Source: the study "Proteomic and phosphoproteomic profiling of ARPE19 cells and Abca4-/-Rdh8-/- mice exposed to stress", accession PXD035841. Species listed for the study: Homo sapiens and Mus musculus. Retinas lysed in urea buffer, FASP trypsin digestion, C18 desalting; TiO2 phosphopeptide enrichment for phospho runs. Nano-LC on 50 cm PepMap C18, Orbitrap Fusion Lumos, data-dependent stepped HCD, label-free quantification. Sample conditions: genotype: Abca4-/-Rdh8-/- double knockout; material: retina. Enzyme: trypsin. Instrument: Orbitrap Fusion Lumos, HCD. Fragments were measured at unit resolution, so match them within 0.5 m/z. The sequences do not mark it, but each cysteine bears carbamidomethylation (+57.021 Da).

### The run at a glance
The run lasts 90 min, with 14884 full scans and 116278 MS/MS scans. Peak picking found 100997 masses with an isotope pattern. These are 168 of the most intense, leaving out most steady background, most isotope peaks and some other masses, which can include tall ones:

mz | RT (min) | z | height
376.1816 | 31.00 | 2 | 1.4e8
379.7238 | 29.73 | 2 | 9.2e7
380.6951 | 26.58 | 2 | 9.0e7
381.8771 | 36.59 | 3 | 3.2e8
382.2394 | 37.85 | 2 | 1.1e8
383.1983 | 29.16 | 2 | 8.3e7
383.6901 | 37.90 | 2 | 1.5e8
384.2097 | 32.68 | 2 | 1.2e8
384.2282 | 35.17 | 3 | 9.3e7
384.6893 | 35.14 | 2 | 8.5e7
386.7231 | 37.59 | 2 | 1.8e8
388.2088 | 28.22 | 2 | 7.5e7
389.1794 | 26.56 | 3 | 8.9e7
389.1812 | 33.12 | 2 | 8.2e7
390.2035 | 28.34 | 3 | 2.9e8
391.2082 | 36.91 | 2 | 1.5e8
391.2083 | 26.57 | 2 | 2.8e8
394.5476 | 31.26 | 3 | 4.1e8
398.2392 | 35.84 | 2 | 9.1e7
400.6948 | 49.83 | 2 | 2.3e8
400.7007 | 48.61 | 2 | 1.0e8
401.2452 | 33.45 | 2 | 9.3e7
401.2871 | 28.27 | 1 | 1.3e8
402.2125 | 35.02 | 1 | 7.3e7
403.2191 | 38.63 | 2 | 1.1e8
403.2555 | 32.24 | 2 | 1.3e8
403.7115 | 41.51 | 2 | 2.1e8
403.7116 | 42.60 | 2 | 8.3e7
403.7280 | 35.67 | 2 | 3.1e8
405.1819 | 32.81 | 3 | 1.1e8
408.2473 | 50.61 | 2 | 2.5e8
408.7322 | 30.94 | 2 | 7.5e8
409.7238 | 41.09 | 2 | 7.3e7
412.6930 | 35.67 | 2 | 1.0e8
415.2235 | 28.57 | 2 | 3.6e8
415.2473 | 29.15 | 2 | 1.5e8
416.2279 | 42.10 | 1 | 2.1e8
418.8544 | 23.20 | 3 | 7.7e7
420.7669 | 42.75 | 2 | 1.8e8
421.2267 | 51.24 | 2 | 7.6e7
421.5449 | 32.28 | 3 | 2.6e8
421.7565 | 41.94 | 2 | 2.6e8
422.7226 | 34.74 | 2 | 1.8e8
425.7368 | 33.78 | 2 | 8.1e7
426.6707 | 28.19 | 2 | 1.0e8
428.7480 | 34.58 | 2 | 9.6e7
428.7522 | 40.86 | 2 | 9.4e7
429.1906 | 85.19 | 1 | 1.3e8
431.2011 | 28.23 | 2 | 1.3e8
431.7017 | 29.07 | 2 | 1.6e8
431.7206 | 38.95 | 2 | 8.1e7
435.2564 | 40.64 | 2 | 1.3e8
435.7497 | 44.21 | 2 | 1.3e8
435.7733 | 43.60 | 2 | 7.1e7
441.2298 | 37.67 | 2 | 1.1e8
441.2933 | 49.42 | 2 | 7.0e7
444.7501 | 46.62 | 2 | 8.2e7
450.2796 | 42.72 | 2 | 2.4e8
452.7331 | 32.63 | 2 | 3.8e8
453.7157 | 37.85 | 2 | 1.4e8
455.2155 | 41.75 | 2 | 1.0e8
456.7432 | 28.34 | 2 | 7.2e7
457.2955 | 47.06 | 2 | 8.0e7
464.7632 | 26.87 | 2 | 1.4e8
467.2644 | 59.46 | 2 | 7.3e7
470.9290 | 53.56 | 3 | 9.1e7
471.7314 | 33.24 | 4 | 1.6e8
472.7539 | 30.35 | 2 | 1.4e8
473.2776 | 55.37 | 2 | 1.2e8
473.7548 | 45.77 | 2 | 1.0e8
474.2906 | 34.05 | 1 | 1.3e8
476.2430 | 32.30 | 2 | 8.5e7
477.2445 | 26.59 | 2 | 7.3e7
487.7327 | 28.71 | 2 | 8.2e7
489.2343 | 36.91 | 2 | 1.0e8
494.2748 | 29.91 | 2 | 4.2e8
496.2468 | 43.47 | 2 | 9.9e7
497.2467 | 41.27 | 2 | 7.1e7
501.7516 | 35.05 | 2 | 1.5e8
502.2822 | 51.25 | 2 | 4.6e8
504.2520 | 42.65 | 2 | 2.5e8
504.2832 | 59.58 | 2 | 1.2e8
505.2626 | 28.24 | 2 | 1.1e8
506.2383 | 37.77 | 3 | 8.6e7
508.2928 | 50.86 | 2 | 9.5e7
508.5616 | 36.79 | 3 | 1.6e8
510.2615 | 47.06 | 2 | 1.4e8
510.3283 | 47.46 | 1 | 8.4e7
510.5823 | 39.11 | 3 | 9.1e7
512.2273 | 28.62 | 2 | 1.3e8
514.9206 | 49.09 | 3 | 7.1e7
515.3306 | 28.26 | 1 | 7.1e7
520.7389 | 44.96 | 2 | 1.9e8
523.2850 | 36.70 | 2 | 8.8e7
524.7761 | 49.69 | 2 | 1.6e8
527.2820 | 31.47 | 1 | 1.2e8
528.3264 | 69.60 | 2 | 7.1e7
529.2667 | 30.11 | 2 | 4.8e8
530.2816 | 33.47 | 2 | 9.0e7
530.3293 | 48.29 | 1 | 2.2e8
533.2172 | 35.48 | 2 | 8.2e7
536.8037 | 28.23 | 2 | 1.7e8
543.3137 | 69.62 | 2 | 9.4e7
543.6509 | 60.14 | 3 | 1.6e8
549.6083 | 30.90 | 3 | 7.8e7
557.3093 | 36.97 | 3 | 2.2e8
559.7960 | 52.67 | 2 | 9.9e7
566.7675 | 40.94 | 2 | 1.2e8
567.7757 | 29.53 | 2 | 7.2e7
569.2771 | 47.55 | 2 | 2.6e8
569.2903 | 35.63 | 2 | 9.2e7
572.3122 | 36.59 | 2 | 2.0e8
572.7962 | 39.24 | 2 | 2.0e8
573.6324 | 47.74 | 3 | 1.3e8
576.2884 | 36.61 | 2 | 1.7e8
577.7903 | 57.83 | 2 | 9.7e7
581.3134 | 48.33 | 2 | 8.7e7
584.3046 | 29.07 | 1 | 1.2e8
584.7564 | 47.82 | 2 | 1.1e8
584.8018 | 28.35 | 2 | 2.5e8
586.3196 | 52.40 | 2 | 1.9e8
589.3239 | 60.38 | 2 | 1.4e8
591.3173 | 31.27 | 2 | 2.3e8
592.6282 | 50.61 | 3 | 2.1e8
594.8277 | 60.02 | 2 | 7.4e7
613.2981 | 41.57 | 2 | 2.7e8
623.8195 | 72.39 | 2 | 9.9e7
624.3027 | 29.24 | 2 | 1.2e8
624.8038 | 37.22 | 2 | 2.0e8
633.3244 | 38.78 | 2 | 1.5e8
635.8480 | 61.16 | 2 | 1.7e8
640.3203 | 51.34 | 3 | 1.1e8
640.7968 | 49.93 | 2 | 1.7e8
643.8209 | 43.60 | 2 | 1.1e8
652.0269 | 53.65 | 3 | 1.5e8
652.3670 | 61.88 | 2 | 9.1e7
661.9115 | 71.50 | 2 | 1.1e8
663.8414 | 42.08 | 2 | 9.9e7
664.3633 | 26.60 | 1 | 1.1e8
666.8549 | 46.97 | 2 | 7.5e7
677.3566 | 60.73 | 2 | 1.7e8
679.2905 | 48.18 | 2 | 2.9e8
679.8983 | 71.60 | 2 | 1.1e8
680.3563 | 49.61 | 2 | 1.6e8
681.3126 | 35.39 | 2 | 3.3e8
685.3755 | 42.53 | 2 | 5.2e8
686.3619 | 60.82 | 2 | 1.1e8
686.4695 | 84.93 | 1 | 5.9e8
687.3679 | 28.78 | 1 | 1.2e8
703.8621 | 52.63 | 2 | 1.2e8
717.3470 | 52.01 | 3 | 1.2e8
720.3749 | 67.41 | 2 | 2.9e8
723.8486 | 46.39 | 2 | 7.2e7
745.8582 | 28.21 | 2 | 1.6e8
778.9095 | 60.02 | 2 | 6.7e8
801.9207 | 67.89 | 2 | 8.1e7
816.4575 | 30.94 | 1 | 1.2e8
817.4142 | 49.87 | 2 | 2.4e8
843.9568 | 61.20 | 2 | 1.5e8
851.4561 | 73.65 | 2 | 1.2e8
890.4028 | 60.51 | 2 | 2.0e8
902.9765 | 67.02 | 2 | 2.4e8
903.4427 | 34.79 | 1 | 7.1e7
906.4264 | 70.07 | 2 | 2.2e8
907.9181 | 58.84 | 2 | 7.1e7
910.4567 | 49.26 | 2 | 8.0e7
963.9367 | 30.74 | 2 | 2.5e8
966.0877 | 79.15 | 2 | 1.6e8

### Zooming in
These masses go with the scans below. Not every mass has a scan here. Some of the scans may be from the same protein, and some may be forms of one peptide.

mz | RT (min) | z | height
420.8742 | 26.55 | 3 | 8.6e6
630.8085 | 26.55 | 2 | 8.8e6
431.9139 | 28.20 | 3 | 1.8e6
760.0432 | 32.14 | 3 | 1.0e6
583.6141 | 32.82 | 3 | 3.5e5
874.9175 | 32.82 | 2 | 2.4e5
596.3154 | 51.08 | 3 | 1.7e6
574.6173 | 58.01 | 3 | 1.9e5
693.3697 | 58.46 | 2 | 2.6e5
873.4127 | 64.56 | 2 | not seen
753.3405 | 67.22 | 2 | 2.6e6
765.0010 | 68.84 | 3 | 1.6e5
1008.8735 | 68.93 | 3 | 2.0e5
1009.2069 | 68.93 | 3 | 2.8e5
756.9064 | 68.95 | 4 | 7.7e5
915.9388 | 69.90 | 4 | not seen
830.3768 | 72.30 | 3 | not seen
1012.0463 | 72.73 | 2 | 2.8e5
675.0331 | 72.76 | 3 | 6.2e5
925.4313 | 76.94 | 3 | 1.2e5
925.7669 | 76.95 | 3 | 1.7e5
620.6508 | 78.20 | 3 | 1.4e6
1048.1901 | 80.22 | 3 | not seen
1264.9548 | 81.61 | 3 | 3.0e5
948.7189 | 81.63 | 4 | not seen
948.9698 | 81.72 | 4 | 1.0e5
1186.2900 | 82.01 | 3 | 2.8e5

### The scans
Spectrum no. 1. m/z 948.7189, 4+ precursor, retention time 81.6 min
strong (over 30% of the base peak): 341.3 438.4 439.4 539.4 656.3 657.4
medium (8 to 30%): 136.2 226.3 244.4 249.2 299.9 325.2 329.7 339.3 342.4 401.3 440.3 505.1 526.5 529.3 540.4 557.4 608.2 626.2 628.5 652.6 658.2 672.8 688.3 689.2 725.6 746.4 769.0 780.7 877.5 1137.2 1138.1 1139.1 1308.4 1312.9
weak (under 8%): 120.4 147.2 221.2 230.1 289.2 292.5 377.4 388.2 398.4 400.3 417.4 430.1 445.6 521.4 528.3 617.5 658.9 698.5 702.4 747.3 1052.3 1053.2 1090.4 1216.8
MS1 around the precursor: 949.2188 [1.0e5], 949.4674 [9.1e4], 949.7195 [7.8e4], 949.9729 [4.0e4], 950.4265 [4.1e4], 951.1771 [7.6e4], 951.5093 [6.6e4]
Ion assignments: imm(Y) 136.2, y1 147.2, y2-H2O 226.3, y2 244.4, y3 341.3, b7²⁺ 377.4, y9²⁺ 505.1, y5-H2O 521.4, a5 529.3, y5 539.4, y5 M+1 540.4, b5 557.4, y11²⁺ 626.2, y6 652.6, b6 656.3, b6 M+1 657.4, b12²⁺ 672.8, y14²⁺ 769.0, y7 or b14-H2O²⁺ 780.7, y8 877.5
Sequence: KAEEVVPPAMYQFSQYVCQQTGLEMPQLPTPPK (0.98)
Protein: MICOS complex subunit MIC13 (Micos13, Q8R404)

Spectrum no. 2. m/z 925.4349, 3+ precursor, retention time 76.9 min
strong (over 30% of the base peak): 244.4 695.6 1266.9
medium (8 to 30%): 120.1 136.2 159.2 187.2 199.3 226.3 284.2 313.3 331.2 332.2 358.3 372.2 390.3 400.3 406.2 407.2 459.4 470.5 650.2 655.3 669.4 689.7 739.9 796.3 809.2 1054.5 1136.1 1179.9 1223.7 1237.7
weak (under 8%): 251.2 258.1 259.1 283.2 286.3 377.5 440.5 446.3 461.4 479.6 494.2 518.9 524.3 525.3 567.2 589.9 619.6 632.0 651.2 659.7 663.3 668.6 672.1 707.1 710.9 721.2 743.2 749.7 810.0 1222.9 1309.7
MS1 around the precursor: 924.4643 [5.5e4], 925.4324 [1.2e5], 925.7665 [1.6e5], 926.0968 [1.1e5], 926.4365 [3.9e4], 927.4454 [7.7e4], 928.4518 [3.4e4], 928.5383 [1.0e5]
Ion assignments: imm(F) 120.1, imm(Y) 136.2, imm(W) 159.2, b3-H2O 226.3, b3 244.4, y2 284.2, b4-H2O 313.3, b4 331.2, a5 390.3, b5-H2O 400.3, y4 470.5, y10²⁺ 619.6, b7-H2O 650.2, y11²⁺ 655.3, b7 668.6, y6 695.6, y20²⁺ 1222.9, y10 1237.7
Sequence: SGVSSSYVEEMYFAWLENPQSVHK (0.90)
Protein: 2-oxoglutarate dehydrogenase-like, mitochondrial (Ogdhl, B2RXT3)

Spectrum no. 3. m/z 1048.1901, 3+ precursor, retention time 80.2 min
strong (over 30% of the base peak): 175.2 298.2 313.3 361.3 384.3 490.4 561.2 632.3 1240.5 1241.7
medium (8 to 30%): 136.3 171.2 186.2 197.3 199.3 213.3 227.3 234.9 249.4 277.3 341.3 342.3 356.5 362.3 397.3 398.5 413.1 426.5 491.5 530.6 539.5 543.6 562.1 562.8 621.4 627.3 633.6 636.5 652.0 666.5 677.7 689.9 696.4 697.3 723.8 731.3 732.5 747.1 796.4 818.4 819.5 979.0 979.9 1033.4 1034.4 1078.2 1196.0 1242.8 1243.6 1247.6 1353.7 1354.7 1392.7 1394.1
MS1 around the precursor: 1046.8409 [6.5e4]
Ion assignments: imm(Y) 136.3, a2 171.2, y1 175.2, b2 199.3, b3 313.3, y2 361.3, y2 M+1 362.3, b4 384.3, y3 490.4, y3 M+1 491.5, y9²⁺ 539.5, y4 561.2, y4 M+1 562.1, y5 632.3, y6 731.3, y7 818.4, b19²⁺ 1033.4, y10 1240.5, y11 1353.7, y11 M+1 1354.7, b13 1392.7
Sequence: VVNAPIFHVNADDPEAVIYVCSVAAEWR selected as M+1 (0.55); alternatively VVNAPIFHVN(+0.98)ADDPEAVIYVCSVAAEWR (0.35)
Protein: 2-oxoglutarate dehydrogenase-like, mitochondrial (Ogdhl, B2RXT3)

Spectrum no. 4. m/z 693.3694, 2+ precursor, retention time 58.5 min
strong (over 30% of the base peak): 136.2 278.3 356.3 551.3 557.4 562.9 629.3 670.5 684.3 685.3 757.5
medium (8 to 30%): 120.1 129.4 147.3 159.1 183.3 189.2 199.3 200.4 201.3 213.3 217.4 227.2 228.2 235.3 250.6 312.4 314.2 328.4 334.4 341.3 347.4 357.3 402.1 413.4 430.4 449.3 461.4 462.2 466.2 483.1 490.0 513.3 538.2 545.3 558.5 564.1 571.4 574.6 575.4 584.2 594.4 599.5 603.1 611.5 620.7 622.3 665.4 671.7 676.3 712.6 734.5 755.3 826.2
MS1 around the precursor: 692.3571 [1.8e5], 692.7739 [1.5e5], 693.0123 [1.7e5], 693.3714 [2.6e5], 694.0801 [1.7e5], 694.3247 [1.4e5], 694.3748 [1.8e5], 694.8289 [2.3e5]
Ion assignments: imm(Y) 136.2, y1 147.3, b2 189.2, y3 347.4, b4-NH3 449.3, b4 466.2, y5 557.4, y5 M+1 558.5, y10²⁺ 599.5, b5 629.3, y6 670.5, p-H2O²⁺ 684.3, y7 757.5
Sequence: STYNYSLPITVK (0.85)
Protein: General transcription factor 3C polypeptide 5 (Gtf3c5, Q8R2T8)

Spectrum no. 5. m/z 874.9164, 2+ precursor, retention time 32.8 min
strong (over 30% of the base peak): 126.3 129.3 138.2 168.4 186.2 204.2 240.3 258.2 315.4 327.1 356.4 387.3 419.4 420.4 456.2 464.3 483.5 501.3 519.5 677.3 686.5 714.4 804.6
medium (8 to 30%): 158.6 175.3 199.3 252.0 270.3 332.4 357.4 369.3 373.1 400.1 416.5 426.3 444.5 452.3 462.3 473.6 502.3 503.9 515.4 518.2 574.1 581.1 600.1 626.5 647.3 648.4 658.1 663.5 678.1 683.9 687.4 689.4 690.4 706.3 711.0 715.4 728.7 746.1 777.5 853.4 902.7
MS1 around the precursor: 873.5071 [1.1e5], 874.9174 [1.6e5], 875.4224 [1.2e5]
Ion assignments: y1 175.3, b2-H2O 240.3, b2 258.2, b3-H2O 369.3, b3 387.3, b4-H2O 426.3, y4 464.3, y9²⁺ 473.6, b5 501.3, b7 689.4, y6 706.3, y7 777.5
Sequence: KEEGGTSDPAAAK(+43.01)GMTR (0.90)
Protein: Complexin-4 (Cplx4, Q80WM3)

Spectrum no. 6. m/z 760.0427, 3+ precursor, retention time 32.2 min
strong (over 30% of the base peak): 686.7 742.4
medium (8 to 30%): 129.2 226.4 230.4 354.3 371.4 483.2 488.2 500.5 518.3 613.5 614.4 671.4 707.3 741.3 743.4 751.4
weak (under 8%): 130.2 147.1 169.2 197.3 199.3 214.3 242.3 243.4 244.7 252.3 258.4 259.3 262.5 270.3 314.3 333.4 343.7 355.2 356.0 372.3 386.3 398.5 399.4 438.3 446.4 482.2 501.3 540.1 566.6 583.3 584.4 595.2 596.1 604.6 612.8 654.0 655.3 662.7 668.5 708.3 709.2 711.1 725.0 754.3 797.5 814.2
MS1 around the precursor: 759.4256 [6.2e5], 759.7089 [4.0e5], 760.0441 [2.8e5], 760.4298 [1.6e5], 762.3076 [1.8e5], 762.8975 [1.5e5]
Ion assignments: b2 230.4, y2 262.5, y4 488.2, y11-H2O²⁺ 613.5, y6 686.7
Sequence: TKPQQPAGEPATQEQPTPESR selected as M+1 (0.60)
Protein: Rabphilin-3A (Rph3a, P47708), if the peptide is right

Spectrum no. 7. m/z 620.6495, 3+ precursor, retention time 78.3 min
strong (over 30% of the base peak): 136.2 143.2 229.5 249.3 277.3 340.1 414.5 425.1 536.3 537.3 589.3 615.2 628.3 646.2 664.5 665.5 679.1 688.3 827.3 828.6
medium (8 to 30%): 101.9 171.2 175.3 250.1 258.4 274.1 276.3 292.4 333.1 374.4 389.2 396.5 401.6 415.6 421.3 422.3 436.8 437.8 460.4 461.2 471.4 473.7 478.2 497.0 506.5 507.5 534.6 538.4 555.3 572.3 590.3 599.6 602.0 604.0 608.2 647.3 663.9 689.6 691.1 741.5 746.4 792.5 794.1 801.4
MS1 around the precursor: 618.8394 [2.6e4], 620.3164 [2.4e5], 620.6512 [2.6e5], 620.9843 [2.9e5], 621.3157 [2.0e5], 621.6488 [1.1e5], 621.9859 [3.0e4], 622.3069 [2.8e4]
Ion assignments: imm(Y) 136.2, y1 175.3, a2 249.3, y2 274.1, b2 277.3, y6²⁺ 414.5, y3 421.3, b8²⁺ 425.1, b9²⁺ 460.4, y8²⁺ 506.5, y4 536.3, y4 M+1 537.3, y5 664.5, y13²⁺ 741.5, y6 827.3
Sequence: YITGDQLGALYQDFVR selected as M+1 (0.80); alternatively YITGDQ(+0.98)LGALYQDFVR (0.05)
A deamidated peptide is hard to tell from a heavier isotope of the unmodified one.
Protein: Gamma-enolase (Eno2, P17183)

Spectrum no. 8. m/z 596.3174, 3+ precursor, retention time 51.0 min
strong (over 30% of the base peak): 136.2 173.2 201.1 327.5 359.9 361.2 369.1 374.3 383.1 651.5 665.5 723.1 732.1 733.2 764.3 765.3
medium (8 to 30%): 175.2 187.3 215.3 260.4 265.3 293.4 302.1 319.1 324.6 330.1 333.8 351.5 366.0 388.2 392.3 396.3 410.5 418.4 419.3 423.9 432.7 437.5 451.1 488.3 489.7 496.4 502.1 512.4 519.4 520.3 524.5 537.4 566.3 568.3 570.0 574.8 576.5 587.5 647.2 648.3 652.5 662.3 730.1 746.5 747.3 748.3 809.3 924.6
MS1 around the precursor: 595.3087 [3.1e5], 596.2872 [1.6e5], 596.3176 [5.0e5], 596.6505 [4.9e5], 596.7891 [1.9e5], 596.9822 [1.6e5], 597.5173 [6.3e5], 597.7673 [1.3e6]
Ion assignments: imm(Y) 136.2, a2 201.1, b6²⁺ 383.1, y4 488.3, b8²⁺ 489.7, y9²⁺ 512.4, b4-NH3 or y13³⁺ 520.3, b9-H2O²⁺ 524.5, b4 537.4, b5-H2O 647.2, b5-NH3 648.3, y5 651.5, y5 M+1 652.5, b5 665.5, b6-H2O 746.5, b6-NH3 747.3, b6 or b13²⁺ 764.3, y7 809.3, y8 924.6
Sequence: EVHK(+43.01)QVVDSAYEVIK (0.90)
Protein: L-lactate dehydrogenase A chain (Ldha, P06151)

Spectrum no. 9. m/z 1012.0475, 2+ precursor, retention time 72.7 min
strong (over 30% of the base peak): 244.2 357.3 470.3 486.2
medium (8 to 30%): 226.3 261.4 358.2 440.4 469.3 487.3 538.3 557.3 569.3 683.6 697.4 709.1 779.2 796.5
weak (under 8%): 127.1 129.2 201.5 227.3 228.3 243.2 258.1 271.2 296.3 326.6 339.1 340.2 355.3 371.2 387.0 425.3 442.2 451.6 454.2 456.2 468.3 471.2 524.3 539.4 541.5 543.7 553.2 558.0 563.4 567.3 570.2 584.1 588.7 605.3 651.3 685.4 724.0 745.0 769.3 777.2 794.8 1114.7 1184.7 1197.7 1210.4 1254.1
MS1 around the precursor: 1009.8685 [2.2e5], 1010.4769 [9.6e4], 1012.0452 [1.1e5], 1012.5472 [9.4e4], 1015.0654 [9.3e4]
Ion assignments: y1-H2O 129.2, b2-H2O 226.3, y2-H2O 243.2, b2 244.2, y2 261.4, b3-H2O 339.1, b3-NH3 340.2, b3 357.3, b3 M+1 358.2, y3-H2O 371.2, a4 442.2, y4-H2O 468.3, y4-NH3 469.3, b4 470.3, b4 M+1 471.2, y4 486.2, y4 M+1 487.3, a5 541.5, y5 557.3, y9²⁺ 558.0, b5 569.3, b5 M+1 570.2, b6 683.6, y6 685.4, b7-NH3 779.2, b7 796.5, y9 1114.7
Sequence: DQLIVNLLK(+43.01)EEQAPQNK (0.85)
Protein: L-lactate dehydrogenase A chain (Ldha, P06151)

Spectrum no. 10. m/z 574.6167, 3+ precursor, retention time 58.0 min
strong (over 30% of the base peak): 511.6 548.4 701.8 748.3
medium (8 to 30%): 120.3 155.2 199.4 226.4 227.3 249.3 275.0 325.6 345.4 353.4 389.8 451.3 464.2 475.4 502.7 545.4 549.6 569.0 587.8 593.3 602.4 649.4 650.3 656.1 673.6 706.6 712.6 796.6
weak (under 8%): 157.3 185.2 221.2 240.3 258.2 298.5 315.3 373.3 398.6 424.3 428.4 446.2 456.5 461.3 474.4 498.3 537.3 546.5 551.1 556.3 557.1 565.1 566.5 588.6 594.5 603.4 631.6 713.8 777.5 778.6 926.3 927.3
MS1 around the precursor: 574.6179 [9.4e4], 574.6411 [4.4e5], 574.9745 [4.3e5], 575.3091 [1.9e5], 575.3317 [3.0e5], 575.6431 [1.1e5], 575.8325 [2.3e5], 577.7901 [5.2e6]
Ion assignments: a2 or b4²⁺ 199.4, b2 227.3, y5²⁺ 275.0, b3 298.5, b5 498.3, b10²⁺ 537.3, y5 548.4, y10²⁺ 556.3, p-H2O³⁺ 569.0, b11²⁺ 587.8, y6 649.4, y6 M+1 650.3, b13²⁺ 673.6, y14²⁺ 748.3
Sequence: ILAVTISEMDTGNDDK (0.85)
Protein: Short transient receptor potential channel 4-associated protein (Trpc4ap, Q9JLV2)

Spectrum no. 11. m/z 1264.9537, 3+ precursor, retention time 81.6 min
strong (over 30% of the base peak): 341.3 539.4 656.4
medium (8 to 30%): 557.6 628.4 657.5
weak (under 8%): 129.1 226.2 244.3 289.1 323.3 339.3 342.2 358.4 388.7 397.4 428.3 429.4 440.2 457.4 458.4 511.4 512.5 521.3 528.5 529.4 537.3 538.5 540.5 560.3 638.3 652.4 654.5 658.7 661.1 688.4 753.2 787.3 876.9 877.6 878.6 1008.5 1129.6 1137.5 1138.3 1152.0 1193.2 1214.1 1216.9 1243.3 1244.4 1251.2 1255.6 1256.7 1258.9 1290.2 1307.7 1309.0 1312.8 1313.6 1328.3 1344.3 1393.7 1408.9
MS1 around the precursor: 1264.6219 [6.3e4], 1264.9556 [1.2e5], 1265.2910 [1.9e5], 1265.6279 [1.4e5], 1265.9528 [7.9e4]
Ion assignments: y2-H2O 226.2, y2 244.3, y3-H2O 323.3, y3 341.3, y5-H2O 521.3, y5 539.4, y5 M+1 540.5, b5 557.6, a6 628.4, y6 652.4, y12²⁺ 654.5, b6 656.4, b6 M+1 657.5, y8 877.6, y8 M+1 878.6, b21²⁺ 1243.3, y12 1307.7, b23²⁺ 1328.3, y13 1408.9
Sequence: KAEEVVPPAMYQFSQYVCQQTGLEMPQLPTPPK selected as M+1 (0.45); alternatively KAEEVVPPAMYQ(+0.98)FSQYVCQQTGLEMPQLPTPPK (0.10); alternatively KAEEVVPPAMYQFSQYVCQ(+0.98)QTGLEMPQLPTPPK (0.10); alternatively KAEEVVPPAMYQFSQ(+0.98)YVCQQTGLEMPQLPTPPK (0.10)
Protein: MICOS complex subunit MIC13 (Micos13, Q8R404), if the peptide is right

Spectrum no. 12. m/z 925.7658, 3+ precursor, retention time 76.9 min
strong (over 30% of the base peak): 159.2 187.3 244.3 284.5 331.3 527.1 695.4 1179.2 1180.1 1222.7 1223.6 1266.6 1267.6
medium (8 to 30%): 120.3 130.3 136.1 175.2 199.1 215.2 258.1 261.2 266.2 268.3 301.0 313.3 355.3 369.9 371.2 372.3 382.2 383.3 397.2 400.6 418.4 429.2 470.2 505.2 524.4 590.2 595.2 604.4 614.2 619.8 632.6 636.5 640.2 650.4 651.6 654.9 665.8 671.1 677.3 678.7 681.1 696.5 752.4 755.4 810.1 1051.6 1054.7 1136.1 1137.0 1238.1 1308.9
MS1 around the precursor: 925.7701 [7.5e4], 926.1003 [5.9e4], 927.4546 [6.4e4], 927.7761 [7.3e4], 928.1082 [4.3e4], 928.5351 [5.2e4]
Ion assignments: imm(F) 120.3, y1-NH3 130.3, imm(Y) 136.1, imm(W) 159.2, b3 244.3, y2-H2O 266.2, y2 284.5, b4-H2O 313.3, b4 331.3, y3 383.3, b5 418.4, y8²⁺ or y4 470.2, b6 505.2, b7-H2O 650.4, y6 695.4, y6 M+1 696.5, y13²⁺ 810.1, y9 1051.6, y19²⁺ 1179.2, y20²⁺ 1222.7, y11 1308.9
Sequence: SGVSSSYVEEMYFAWLENPQSVHK selected as M+1 (0.75)
Protein: 2-oxoglutarate dehydrogenase-like, mitochondrial (Ogdhl, B2RXT3), if the peptide is right

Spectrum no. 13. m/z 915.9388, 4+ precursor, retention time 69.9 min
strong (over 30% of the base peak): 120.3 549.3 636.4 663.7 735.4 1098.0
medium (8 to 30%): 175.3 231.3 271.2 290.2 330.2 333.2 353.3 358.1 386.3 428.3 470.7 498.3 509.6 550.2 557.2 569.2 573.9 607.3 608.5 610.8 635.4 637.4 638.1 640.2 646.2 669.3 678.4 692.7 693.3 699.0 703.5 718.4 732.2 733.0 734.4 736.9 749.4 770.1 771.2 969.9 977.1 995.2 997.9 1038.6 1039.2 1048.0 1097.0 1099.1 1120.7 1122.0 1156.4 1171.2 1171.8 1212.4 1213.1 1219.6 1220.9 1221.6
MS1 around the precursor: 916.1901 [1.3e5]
Ion assignments: imm(F) 120.3, y1 175.3, y2 290.2, y5 549.3, y5 M+1 550.2, y6 636.4, b20³⁺ 699.0, y7-NH3 or b7-H2O 718.4, y7 735.4, y11 1120.7, y22²⁺ 1122.0, b23-H2O²⁺ 1212.4, y12 1219.6
Sequence: DPSIHSVNVFQGHTDTVTSAVFTVGDNVVSGSDDR selected as M+1 (0.35); alternatively DPSIHSVNVFQ(+0.98)GHTDTVTSAVFTVGDNVVSGSDDR (0.25); alternatively DPSIHSVN(+0.98)VFQGHTDTVTSAVFTVGDNVVSGSDDR (0.15)
Protein: WD repeat-containing protein 37 (Wdr37, Q8CBE3), if the peptide is right

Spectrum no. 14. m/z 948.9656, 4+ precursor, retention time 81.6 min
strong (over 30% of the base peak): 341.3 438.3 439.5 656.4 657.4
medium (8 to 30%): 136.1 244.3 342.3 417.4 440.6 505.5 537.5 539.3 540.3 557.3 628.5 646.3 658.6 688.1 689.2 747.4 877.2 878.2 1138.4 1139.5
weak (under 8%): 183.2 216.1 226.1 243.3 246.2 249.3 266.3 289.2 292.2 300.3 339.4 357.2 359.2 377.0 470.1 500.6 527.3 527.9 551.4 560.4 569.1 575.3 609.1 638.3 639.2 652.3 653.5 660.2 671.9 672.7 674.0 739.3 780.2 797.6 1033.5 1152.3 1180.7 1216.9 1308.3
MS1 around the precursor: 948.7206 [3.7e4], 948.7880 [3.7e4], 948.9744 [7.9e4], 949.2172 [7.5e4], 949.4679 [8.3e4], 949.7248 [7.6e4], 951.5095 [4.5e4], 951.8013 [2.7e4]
Against scan 1, this peptide measures about 0.99 Da heavier. Recurring here: that scan's b5, b6, y2, y3, y5, y6 and y9²⁺.
Ion assignments: imm(Y) 136.1, b2-NH3 183.2, y2-H2O 226.1, y2 244.3, y3 341.3, y9²⁺ 505.5, y5 539.3, y5 M+1 540.3, b5 557.3, a6 628.5, y6 652.3, b6 656.4, b6 M+1 657.4, y10 1138.4, y10 M+1 1139.5, y20²⁺ 1152.3
Sequence: KAEEVVPPAMYQFSQYVCQQTGLEMPQ(+0.98)LPTPPK (0.70)
Protein: MICOS complex subunit MIC13 (Micos13, Q8R404), if the peptide is right

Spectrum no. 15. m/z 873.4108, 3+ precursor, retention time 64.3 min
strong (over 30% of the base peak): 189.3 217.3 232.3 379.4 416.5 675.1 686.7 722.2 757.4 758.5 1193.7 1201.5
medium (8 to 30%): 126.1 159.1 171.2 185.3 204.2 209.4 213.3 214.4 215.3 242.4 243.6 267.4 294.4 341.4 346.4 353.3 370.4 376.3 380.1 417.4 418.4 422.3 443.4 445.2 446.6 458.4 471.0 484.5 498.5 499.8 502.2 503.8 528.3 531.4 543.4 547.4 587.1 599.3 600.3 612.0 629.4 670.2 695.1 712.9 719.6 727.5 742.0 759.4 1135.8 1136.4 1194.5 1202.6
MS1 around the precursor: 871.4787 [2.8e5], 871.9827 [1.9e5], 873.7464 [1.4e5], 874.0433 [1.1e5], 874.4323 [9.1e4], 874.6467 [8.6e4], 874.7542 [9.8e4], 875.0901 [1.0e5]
Ion assignments: none
Sequence: unassigned

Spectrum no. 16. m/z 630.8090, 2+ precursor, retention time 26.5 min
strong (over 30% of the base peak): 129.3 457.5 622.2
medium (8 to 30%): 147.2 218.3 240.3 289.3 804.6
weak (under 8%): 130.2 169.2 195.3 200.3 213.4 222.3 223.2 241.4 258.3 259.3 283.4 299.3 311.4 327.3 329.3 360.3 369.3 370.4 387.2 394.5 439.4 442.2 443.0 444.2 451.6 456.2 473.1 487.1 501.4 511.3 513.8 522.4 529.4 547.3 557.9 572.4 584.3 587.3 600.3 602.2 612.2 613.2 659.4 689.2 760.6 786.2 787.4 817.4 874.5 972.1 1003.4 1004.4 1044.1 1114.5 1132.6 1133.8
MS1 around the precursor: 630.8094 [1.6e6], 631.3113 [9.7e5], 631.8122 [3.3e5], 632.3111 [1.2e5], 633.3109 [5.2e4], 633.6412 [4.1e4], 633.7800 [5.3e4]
Compared with scan 5, the neutral mass is about 488.21 Da lighter. The peaks in common include that scan's b2, b3 and b5. Moved by the same mass: scan 5's y6 to 218.3 (y2 here), y7 to 289.3 (y3 here).
Ion assignments: y1-H2O 129.3, y1 147.2, y2-H2O 200.3, y2 218.3, b2-H2O 240.3, b2 258.3, y3 289.3, y4 360.3, b3-H2O 369.3, b3 387.2, y5-H2O 439.4, y5 457.5, b5 501.4, y6 572.4, p-H2O²⁺ 622.2, y7 659.4, y8 760.6, b8 804.6, y10 874.5, y12 1132.6, y12 M+1 1133.8
Sequence: KEEGGTSDPAAAK (0.99)
Protein: Complexin-4 (Cplx4, Q80WM3)

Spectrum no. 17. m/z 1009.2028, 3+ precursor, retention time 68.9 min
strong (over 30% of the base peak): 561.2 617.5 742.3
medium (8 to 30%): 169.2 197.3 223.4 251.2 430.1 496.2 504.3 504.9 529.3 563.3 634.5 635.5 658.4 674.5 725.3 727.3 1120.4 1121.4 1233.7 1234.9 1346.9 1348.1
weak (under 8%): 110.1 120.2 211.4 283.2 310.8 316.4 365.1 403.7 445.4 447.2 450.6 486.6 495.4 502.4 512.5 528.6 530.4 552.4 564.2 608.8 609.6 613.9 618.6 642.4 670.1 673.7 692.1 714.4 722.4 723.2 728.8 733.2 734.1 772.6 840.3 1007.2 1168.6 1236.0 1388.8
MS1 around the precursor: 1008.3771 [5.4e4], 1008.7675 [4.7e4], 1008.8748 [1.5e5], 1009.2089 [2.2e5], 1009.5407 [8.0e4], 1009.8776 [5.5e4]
Ion assignments: imm(F) 120.2, a2 223.4, b2 251.2, b10²⁺ 504.3, b5 563.3, b12²⁺ 617.5, b6 634.5, b6 M+1 635.5, y13²⁺ 658.4, b14²⁺ 722.4, y8 727.3, y15²⁺ 742.3, y17²⁺ 840.3, b11 1120.4, y12 1168.6, b12 1233.7, b13 1346.9
Sequence: HIAQLAGNSDLILPVPAFNVIN(+0.98)GGSHAGNK (0.70); alternatively HIAQLAGNSDLILPVPAFN(+0.98)VINGGSHAGNK (0.15)
These differ only in where the modification sits.
Protein: Gamma-enolase (Eno2, P17183)

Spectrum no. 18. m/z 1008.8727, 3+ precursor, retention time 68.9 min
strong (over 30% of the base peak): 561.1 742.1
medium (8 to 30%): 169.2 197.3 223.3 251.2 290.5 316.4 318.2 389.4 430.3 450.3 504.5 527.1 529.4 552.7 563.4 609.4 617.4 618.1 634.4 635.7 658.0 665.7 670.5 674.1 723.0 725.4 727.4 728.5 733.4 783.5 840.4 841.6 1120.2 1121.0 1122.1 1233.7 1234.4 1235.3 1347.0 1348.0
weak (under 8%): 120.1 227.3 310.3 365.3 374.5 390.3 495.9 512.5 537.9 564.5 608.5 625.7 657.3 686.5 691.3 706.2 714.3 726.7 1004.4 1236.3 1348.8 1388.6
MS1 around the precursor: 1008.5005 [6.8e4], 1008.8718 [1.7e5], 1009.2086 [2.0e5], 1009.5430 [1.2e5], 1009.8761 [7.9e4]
Ion assignments: imm(F) 120.1, b2 251.2, y3 318.2, y4 389.4, b4 450.3, b10²⁺ 504.5, b11²⁺ 561.1, b5 563.4, b5 M+1 564.5, b12²⁺ or b6-NH3 617.4, b6 634.4, y13²⁺ 658.0, y7 670.5, b13²⁺ 674.1, b7 691.3, y8 727.4, y15²⁺ 742.1, y17²⁺ 840.4, b12 1233.7
Sequence: HIAQLAGNSDLILPVPAFNVINGGSHAGNK (0.99)
Protein: Gamma-enolase (Eno2, P17183)

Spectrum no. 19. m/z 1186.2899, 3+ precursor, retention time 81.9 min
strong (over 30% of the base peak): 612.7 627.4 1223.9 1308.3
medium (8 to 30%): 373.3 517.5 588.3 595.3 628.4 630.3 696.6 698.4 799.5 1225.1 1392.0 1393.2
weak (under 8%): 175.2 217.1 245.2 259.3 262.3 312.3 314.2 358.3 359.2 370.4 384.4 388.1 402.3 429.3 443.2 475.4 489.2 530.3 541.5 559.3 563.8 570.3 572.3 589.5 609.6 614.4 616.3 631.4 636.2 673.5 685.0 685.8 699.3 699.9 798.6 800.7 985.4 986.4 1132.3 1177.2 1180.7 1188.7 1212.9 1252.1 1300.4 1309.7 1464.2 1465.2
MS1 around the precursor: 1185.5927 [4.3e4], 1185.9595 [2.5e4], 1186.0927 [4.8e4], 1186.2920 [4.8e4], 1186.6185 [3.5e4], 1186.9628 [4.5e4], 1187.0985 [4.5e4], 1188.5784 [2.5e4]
Ion assignments: y1 175.2, b4 370.4, b5 517.5, y11²⁺ 612.7, b6 630.3, b6 M+1 631.4, y13²⁺ or b15²⁺ 696.6, y11 1223.9, y11 M+1 1225.1, y25²⁺ 1308.3, y13 1392.0, y13 M+1 1393.2
Sequence: ASNPFLPSGAPPTGPSVTN(+0.98)PFQPAPPATLTLNQLR (0.35); alternatively ASNPFLPSGAPPTGPSVTNPFQ(+0.98)PAPPATLTLNQLR (0.25); alternatively ASNPFLPSGAPPTGPSVTNPFQPAPPATLTLNQLR selected as M+1 (0.05)
Protein: Epsin-1 (Epn1, Q80VP1), if the peptide is right

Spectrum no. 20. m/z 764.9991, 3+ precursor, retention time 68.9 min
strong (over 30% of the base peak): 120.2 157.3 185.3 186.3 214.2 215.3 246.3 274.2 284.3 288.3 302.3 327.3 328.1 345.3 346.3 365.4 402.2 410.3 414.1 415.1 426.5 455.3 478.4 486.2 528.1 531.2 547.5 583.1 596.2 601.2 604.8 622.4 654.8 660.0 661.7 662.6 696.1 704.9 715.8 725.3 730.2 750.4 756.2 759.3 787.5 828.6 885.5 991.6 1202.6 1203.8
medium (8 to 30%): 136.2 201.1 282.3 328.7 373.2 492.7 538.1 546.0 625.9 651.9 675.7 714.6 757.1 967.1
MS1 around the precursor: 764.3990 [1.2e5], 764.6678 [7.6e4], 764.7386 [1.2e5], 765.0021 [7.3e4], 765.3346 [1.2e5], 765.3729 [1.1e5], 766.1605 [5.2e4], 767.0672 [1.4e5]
Ion assignments: b5-H2O 538.1, y4 546.0, y10-H2O²⁺ 651.9, y11²⁺ 725.3
Sequence: APCRAGTEEEEEEEEQSRR selected as M+1 (0.65)
Protein: Proteasome assembly chaperone 1 (Psmg1, Q9JK23), if the peptide is right

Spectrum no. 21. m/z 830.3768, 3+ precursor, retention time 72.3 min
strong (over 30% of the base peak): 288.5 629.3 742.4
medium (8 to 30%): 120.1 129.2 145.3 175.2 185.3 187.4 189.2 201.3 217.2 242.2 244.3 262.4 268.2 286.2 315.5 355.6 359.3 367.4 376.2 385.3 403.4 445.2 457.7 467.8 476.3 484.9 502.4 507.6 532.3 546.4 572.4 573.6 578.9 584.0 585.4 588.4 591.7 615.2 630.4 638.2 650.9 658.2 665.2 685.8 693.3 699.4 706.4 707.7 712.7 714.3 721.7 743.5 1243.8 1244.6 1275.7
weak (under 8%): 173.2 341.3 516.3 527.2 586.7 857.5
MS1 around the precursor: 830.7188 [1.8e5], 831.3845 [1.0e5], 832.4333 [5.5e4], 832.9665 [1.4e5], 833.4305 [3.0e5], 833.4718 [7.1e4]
Ion assignments: y1 175.2, a2 189.2, b2 217.2, y2 288.5, y3-H2O 385.3, y3 403.4, b4-H2O 445.2, y4 532.3, y5 629.3, y5 M+1 630.4, y12²⁺ 658.2, b6 693.3, y13²⁺ 714.3, y6 742.4, y6 M+1 743.5, y7 857.5, y11 1243.8
Sequence: SEMDETQIQLAGDDVDLPEDLR (0.90)
Protein: Complexin-4 (Cplx4, Q80WM3)

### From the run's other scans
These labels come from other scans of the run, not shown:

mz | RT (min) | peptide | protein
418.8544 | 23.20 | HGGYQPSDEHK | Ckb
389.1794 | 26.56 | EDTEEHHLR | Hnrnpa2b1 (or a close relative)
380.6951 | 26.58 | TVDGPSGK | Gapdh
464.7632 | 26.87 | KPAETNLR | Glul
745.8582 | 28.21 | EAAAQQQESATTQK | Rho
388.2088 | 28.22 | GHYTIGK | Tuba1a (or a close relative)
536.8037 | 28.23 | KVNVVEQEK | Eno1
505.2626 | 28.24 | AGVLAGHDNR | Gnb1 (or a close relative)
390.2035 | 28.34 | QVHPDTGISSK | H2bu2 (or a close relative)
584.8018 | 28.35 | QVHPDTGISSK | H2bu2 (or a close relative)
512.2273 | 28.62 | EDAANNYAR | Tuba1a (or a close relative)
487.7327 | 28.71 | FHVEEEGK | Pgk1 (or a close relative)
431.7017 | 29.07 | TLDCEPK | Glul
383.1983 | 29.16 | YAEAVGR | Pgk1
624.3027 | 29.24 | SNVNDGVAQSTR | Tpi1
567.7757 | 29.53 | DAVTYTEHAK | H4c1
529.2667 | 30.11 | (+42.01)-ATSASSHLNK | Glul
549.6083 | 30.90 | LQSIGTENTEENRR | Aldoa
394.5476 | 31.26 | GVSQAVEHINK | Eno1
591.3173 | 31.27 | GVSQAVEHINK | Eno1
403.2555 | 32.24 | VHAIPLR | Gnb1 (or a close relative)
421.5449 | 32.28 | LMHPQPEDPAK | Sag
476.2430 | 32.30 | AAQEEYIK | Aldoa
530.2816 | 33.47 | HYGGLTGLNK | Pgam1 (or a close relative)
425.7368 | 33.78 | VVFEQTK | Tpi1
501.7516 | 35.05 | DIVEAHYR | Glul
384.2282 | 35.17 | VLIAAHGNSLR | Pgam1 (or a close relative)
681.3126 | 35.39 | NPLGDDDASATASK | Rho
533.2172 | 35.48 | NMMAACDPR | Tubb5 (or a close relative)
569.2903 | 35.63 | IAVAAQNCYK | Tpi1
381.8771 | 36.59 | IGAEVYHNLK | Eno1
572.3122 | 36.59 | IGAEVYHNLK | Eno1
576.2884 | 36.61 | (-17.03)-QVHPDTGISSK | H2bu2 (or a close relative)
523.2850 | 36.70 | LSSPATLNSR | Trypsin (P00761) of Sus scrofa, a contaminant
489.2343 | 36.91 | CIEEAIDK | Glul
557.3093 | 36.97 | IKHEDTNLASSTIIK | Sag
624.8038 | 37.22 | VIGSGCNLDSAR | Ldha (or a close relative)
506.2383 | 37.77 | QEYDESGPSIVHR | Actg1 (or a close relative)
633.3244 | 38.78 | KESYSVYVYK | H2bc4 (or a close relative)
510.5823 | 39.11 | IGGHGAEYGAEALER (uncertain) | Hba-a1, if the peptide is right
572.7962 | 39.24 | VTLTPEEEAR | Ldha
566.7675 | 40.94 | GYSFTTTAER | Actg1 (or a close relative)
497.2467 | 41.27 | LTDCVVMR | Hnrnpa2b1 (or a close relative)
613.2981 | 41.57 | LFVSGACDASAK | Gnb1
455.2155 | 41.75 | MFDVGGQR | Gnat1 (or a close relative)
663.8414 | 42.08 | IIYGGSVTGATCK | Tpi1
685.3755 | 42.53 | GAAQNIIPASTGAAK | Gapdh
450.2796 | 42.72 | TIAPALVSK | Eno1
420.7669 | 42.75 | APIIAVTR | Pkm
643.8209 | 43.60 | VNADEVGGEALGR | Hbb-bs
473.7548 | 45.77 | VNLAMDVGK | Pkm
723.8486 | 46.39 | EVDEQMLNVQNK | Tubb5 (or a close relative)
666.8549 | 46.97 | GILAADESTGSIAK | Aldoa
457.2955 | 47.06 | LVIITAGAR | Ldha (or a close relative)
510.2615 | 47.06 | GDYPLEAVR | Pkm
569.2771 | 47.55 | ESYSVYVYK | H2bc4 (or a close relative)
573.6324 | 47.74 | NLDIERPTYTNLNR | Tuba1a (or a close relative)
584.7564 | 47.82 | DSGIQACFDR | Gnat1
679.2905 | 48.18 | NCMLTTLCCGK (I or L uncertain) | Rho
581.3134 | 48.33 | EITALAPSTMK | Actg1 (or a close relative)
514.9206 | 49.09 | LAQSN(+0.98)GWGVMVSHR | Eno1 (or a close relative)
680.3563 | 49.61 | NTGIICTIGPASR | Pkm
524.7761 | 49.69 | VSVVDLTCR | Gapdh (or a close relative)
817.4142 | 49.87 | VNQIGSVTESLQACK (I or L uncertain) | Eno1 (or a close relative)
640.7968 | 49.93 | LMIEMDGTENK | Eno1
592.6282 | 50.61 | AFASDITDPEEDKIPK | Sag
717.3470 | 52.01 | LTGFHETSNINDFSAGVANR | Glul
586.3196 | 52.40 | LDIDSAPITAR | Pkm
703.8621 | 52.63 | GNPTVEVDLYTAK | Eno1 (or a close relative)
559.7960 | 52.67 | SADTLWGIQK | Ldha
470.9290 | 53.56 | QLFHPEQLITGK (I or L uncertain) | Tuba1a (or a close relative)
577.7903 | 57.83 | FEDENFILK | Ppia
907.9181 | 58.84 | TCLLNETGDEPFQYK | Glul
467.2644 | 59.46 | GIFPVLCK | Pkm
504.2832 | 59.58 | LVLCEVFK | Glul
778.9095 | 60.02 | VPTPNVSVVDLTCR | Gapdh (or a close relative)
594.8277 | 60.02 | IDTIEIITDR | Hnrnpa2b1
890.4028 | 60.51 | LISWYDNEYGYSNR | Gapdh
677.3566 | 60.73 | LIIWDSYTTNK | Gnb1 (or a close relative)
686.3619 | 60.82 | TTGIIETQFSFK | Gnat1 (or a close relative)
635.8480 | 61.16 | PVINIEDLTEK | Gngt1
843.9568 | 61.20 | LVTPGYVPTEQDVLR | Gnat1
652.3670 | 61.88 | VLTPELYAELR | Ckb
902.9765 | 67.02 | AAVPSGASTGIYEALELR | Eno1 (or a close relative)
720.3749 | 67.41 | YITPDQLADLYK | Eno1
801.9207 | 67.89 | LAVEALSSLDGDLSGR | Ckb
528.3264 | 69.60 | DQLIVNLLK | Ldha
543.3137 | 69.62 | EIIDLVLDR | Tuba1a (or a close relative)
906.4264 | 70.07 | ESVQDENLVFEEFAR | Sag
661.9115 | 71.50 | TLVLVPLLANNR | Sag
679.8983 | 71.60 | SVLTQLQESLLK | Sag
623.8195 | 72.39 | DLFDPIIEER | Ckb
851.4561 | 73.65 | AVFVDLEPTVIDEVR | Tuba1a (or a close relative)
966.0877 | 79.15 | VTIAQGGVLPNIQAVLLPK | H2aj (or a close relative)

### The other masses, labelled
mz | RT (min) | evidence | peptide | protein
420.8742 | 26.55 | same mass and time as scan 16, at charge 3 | KEEGGTSDPAAAK | Cplx4
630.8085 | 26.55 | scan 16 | KEEGGTSDPAAAK | Cplx4
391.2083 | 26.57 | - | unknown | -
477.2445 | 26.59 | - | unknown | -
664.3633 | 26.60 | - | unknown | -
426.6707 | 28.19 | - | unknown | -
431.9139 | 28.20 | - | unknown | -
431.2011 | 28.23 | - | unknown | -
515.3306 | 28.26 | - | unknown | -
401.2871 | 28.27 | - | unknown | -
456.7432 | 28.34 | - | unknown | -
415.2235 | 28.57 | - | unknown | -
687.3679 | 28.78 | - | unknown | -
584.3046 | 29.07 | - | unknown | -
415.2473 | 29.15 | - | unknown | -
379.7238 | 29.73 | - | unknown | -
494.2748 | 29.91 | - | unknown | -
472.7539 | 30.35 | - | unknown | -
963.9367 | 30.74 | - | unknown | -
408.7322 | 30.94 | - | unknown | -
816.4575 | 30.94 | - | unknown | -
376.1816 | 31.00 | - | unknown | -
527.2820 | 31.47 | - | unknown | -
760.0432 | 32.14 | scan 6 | TKPQQPAGEPATQEQPTPESR selected as M+1 (uncertain) | Rph3a, if the peptide is right
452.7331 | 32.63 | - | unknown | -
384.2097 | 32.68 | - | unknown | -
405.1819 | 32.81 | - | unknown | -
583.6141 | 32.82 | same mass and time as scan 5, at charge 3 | KEEGGTSDPAAAK(+43.01)GMTR | Cplx4
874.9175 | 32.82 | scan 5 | KEEGGTSDPAAAK(+43.01)GMTR | Cplx4
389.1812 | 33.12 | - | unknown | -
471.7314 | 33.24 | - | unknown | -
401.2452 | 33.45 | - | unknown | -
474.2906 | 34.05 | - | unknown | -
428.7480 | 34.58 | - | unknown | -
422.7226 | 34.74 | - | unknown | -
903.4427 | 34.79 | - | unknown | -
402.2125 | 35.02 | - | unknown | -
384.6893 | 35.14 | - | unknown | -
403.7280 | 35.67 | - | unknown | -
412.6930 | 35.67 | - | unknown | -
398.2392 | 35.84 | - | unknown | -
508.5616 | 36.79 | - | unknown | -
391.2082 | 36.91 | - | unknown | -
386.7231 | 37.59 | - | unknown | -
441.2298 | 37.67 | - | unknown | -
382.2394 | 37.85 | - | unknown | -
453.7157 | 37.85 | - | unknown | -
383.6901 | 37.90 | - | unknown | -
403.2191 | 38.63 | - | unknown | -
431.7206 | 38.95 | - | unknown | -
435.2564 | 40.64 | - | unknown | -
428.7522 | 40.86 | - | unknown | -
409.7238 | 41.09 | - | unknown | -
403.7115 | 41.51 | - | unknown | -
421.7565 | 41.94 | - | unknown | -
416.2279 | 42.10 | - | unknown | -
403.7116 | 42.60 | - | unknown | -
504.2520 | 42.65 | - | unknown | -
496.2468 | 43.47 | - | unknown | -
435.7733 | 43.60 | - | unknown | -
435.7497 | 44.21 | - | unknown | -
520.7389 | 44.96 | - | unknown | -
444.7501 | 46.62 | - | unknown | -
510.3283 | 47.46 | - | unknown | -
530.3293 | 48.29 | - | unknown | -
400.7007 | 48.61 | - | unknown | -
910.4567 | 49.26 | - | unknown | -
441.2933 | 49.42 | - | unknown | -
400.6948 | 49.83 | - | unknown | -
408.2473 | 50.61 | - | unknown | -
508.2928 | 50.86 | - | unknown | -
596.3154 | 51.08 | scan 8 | EVHK(+43.01)QVVDSAYEVIK | Ldha
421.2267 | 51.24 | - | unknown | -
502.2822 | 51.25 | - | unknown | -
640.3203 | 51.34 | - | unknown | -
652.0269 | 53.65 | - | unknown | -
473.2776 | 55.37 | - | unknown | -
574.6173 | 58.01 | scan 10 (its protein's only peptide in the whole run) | ILAVTISEMDTGNDDK | Trpc4ap (rests on one peptide)
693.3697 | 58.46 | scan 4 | STYNYSLPITVK | Gtf3c5
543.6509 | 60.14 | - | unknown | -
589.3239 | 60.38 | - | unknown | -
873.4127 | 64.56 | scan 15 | unknown | -
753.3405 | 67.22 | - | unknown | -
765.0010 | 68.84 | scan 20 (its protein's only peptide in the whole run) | APCRAGTEEEEEEEEQSRR selected as M+1 (uncertain) | Psmg1, if the peptide is right (rests on one peptide)
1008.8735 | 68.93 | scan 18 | HIAQLAGNSDLILPVPAFNVINGGSHAGNK | Eno2
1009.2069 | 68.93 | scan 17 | HIAQLAGNSDLILPVPAFNVIN(+0.98)GGSHAGNK (site uncertain) | Eno2
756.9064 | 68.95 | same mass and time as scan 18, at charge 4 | HIAQLAGNSDLILPVPAFNVINGGSHAGNK | Eno2
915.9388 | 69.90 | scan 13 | DPSIHSVNVFQGHTDTVTSAVFTVGDNVVSGSDDR selected as M+1 (only a guess) | Wdr37, if the peptide is right
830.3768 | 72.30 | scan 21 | SEMDETQIQLAGDDVDLPEDLR | Cplx4
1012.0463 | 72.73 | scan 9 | DQLIVNLLK(+43.01)EEQAPQNK | Ldha
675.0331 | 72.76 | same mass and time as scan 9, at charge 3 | DQLIVNLLK(+43.01)EEQAPQNK | Ldha
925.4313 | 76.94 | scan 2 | SGVSSSYVEEMYFAWLENPQSVHK | Ogdhl
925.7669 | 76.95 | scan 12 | SGVSSSYVEEMYFAWLENPQSVHK selected as M+1 (uncertain) | Ogdhl, if the peptide is right
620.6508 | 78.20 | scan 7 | YITGDQLGALYQDFVR selected as M+1 (uncertain) | Eno2
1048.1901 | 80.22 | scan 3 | VVNAPIFHVNADDPEAVIYVCSVAAEWR selected as M+1 (modification uncertain) | Ogdhl
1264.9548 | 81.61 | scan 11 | KAEEVVPPAMYQFSQYVCQQTGLEMPQLPTPPK selected as M+1 (only a guess) | Micos13, if the peptide is right
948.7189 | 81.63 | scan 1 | KAEEVVPPAMYQFSQYVCQQTGLEMPQLPTPPK | Micos13
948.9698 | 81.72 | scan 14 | KAEEVVPPAMYQFSQYVCQQTGLEMPQ(+0.98)LPTPPK (uncertain) | Micos13, if the peptide is right
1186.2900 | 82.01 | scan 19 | ASNPFLPSGAPPTGPSVTN(+0.98)PFQPAPPATLTLNQLR (only a guess) | Epn1, if the peptide is right
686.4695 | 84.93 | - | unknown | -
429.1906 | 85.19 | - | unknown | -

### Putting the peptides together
- Scans 2 and 3: 2 peptides of 2-oxoglutarate dehydrogenase-like, mitochondrial (Ogdhl, B2RXT3). These scans cover residues 45-68 and 454-481 of its 1010 residues. Scan 12 may belong here too.
- Scans 5, 16 and 21: 3 peptides of Complexin-4 (Cplx4, Q80WM3). These scans cover residues 26-42 and 86-107 of its 160 residues.
- Scans 7, 17 and 18: 2 peptides of Gamma-enolase (Eno2, P17183). These scans cover residues 133-162 and 270-285 of its 434 residues.
- Scans 8 and 9: 2 peptides of L-lactate dehydrogenase A chain (Ldha, P06151). These scans cover residues 6-22 and 229-243 of its 332 residues.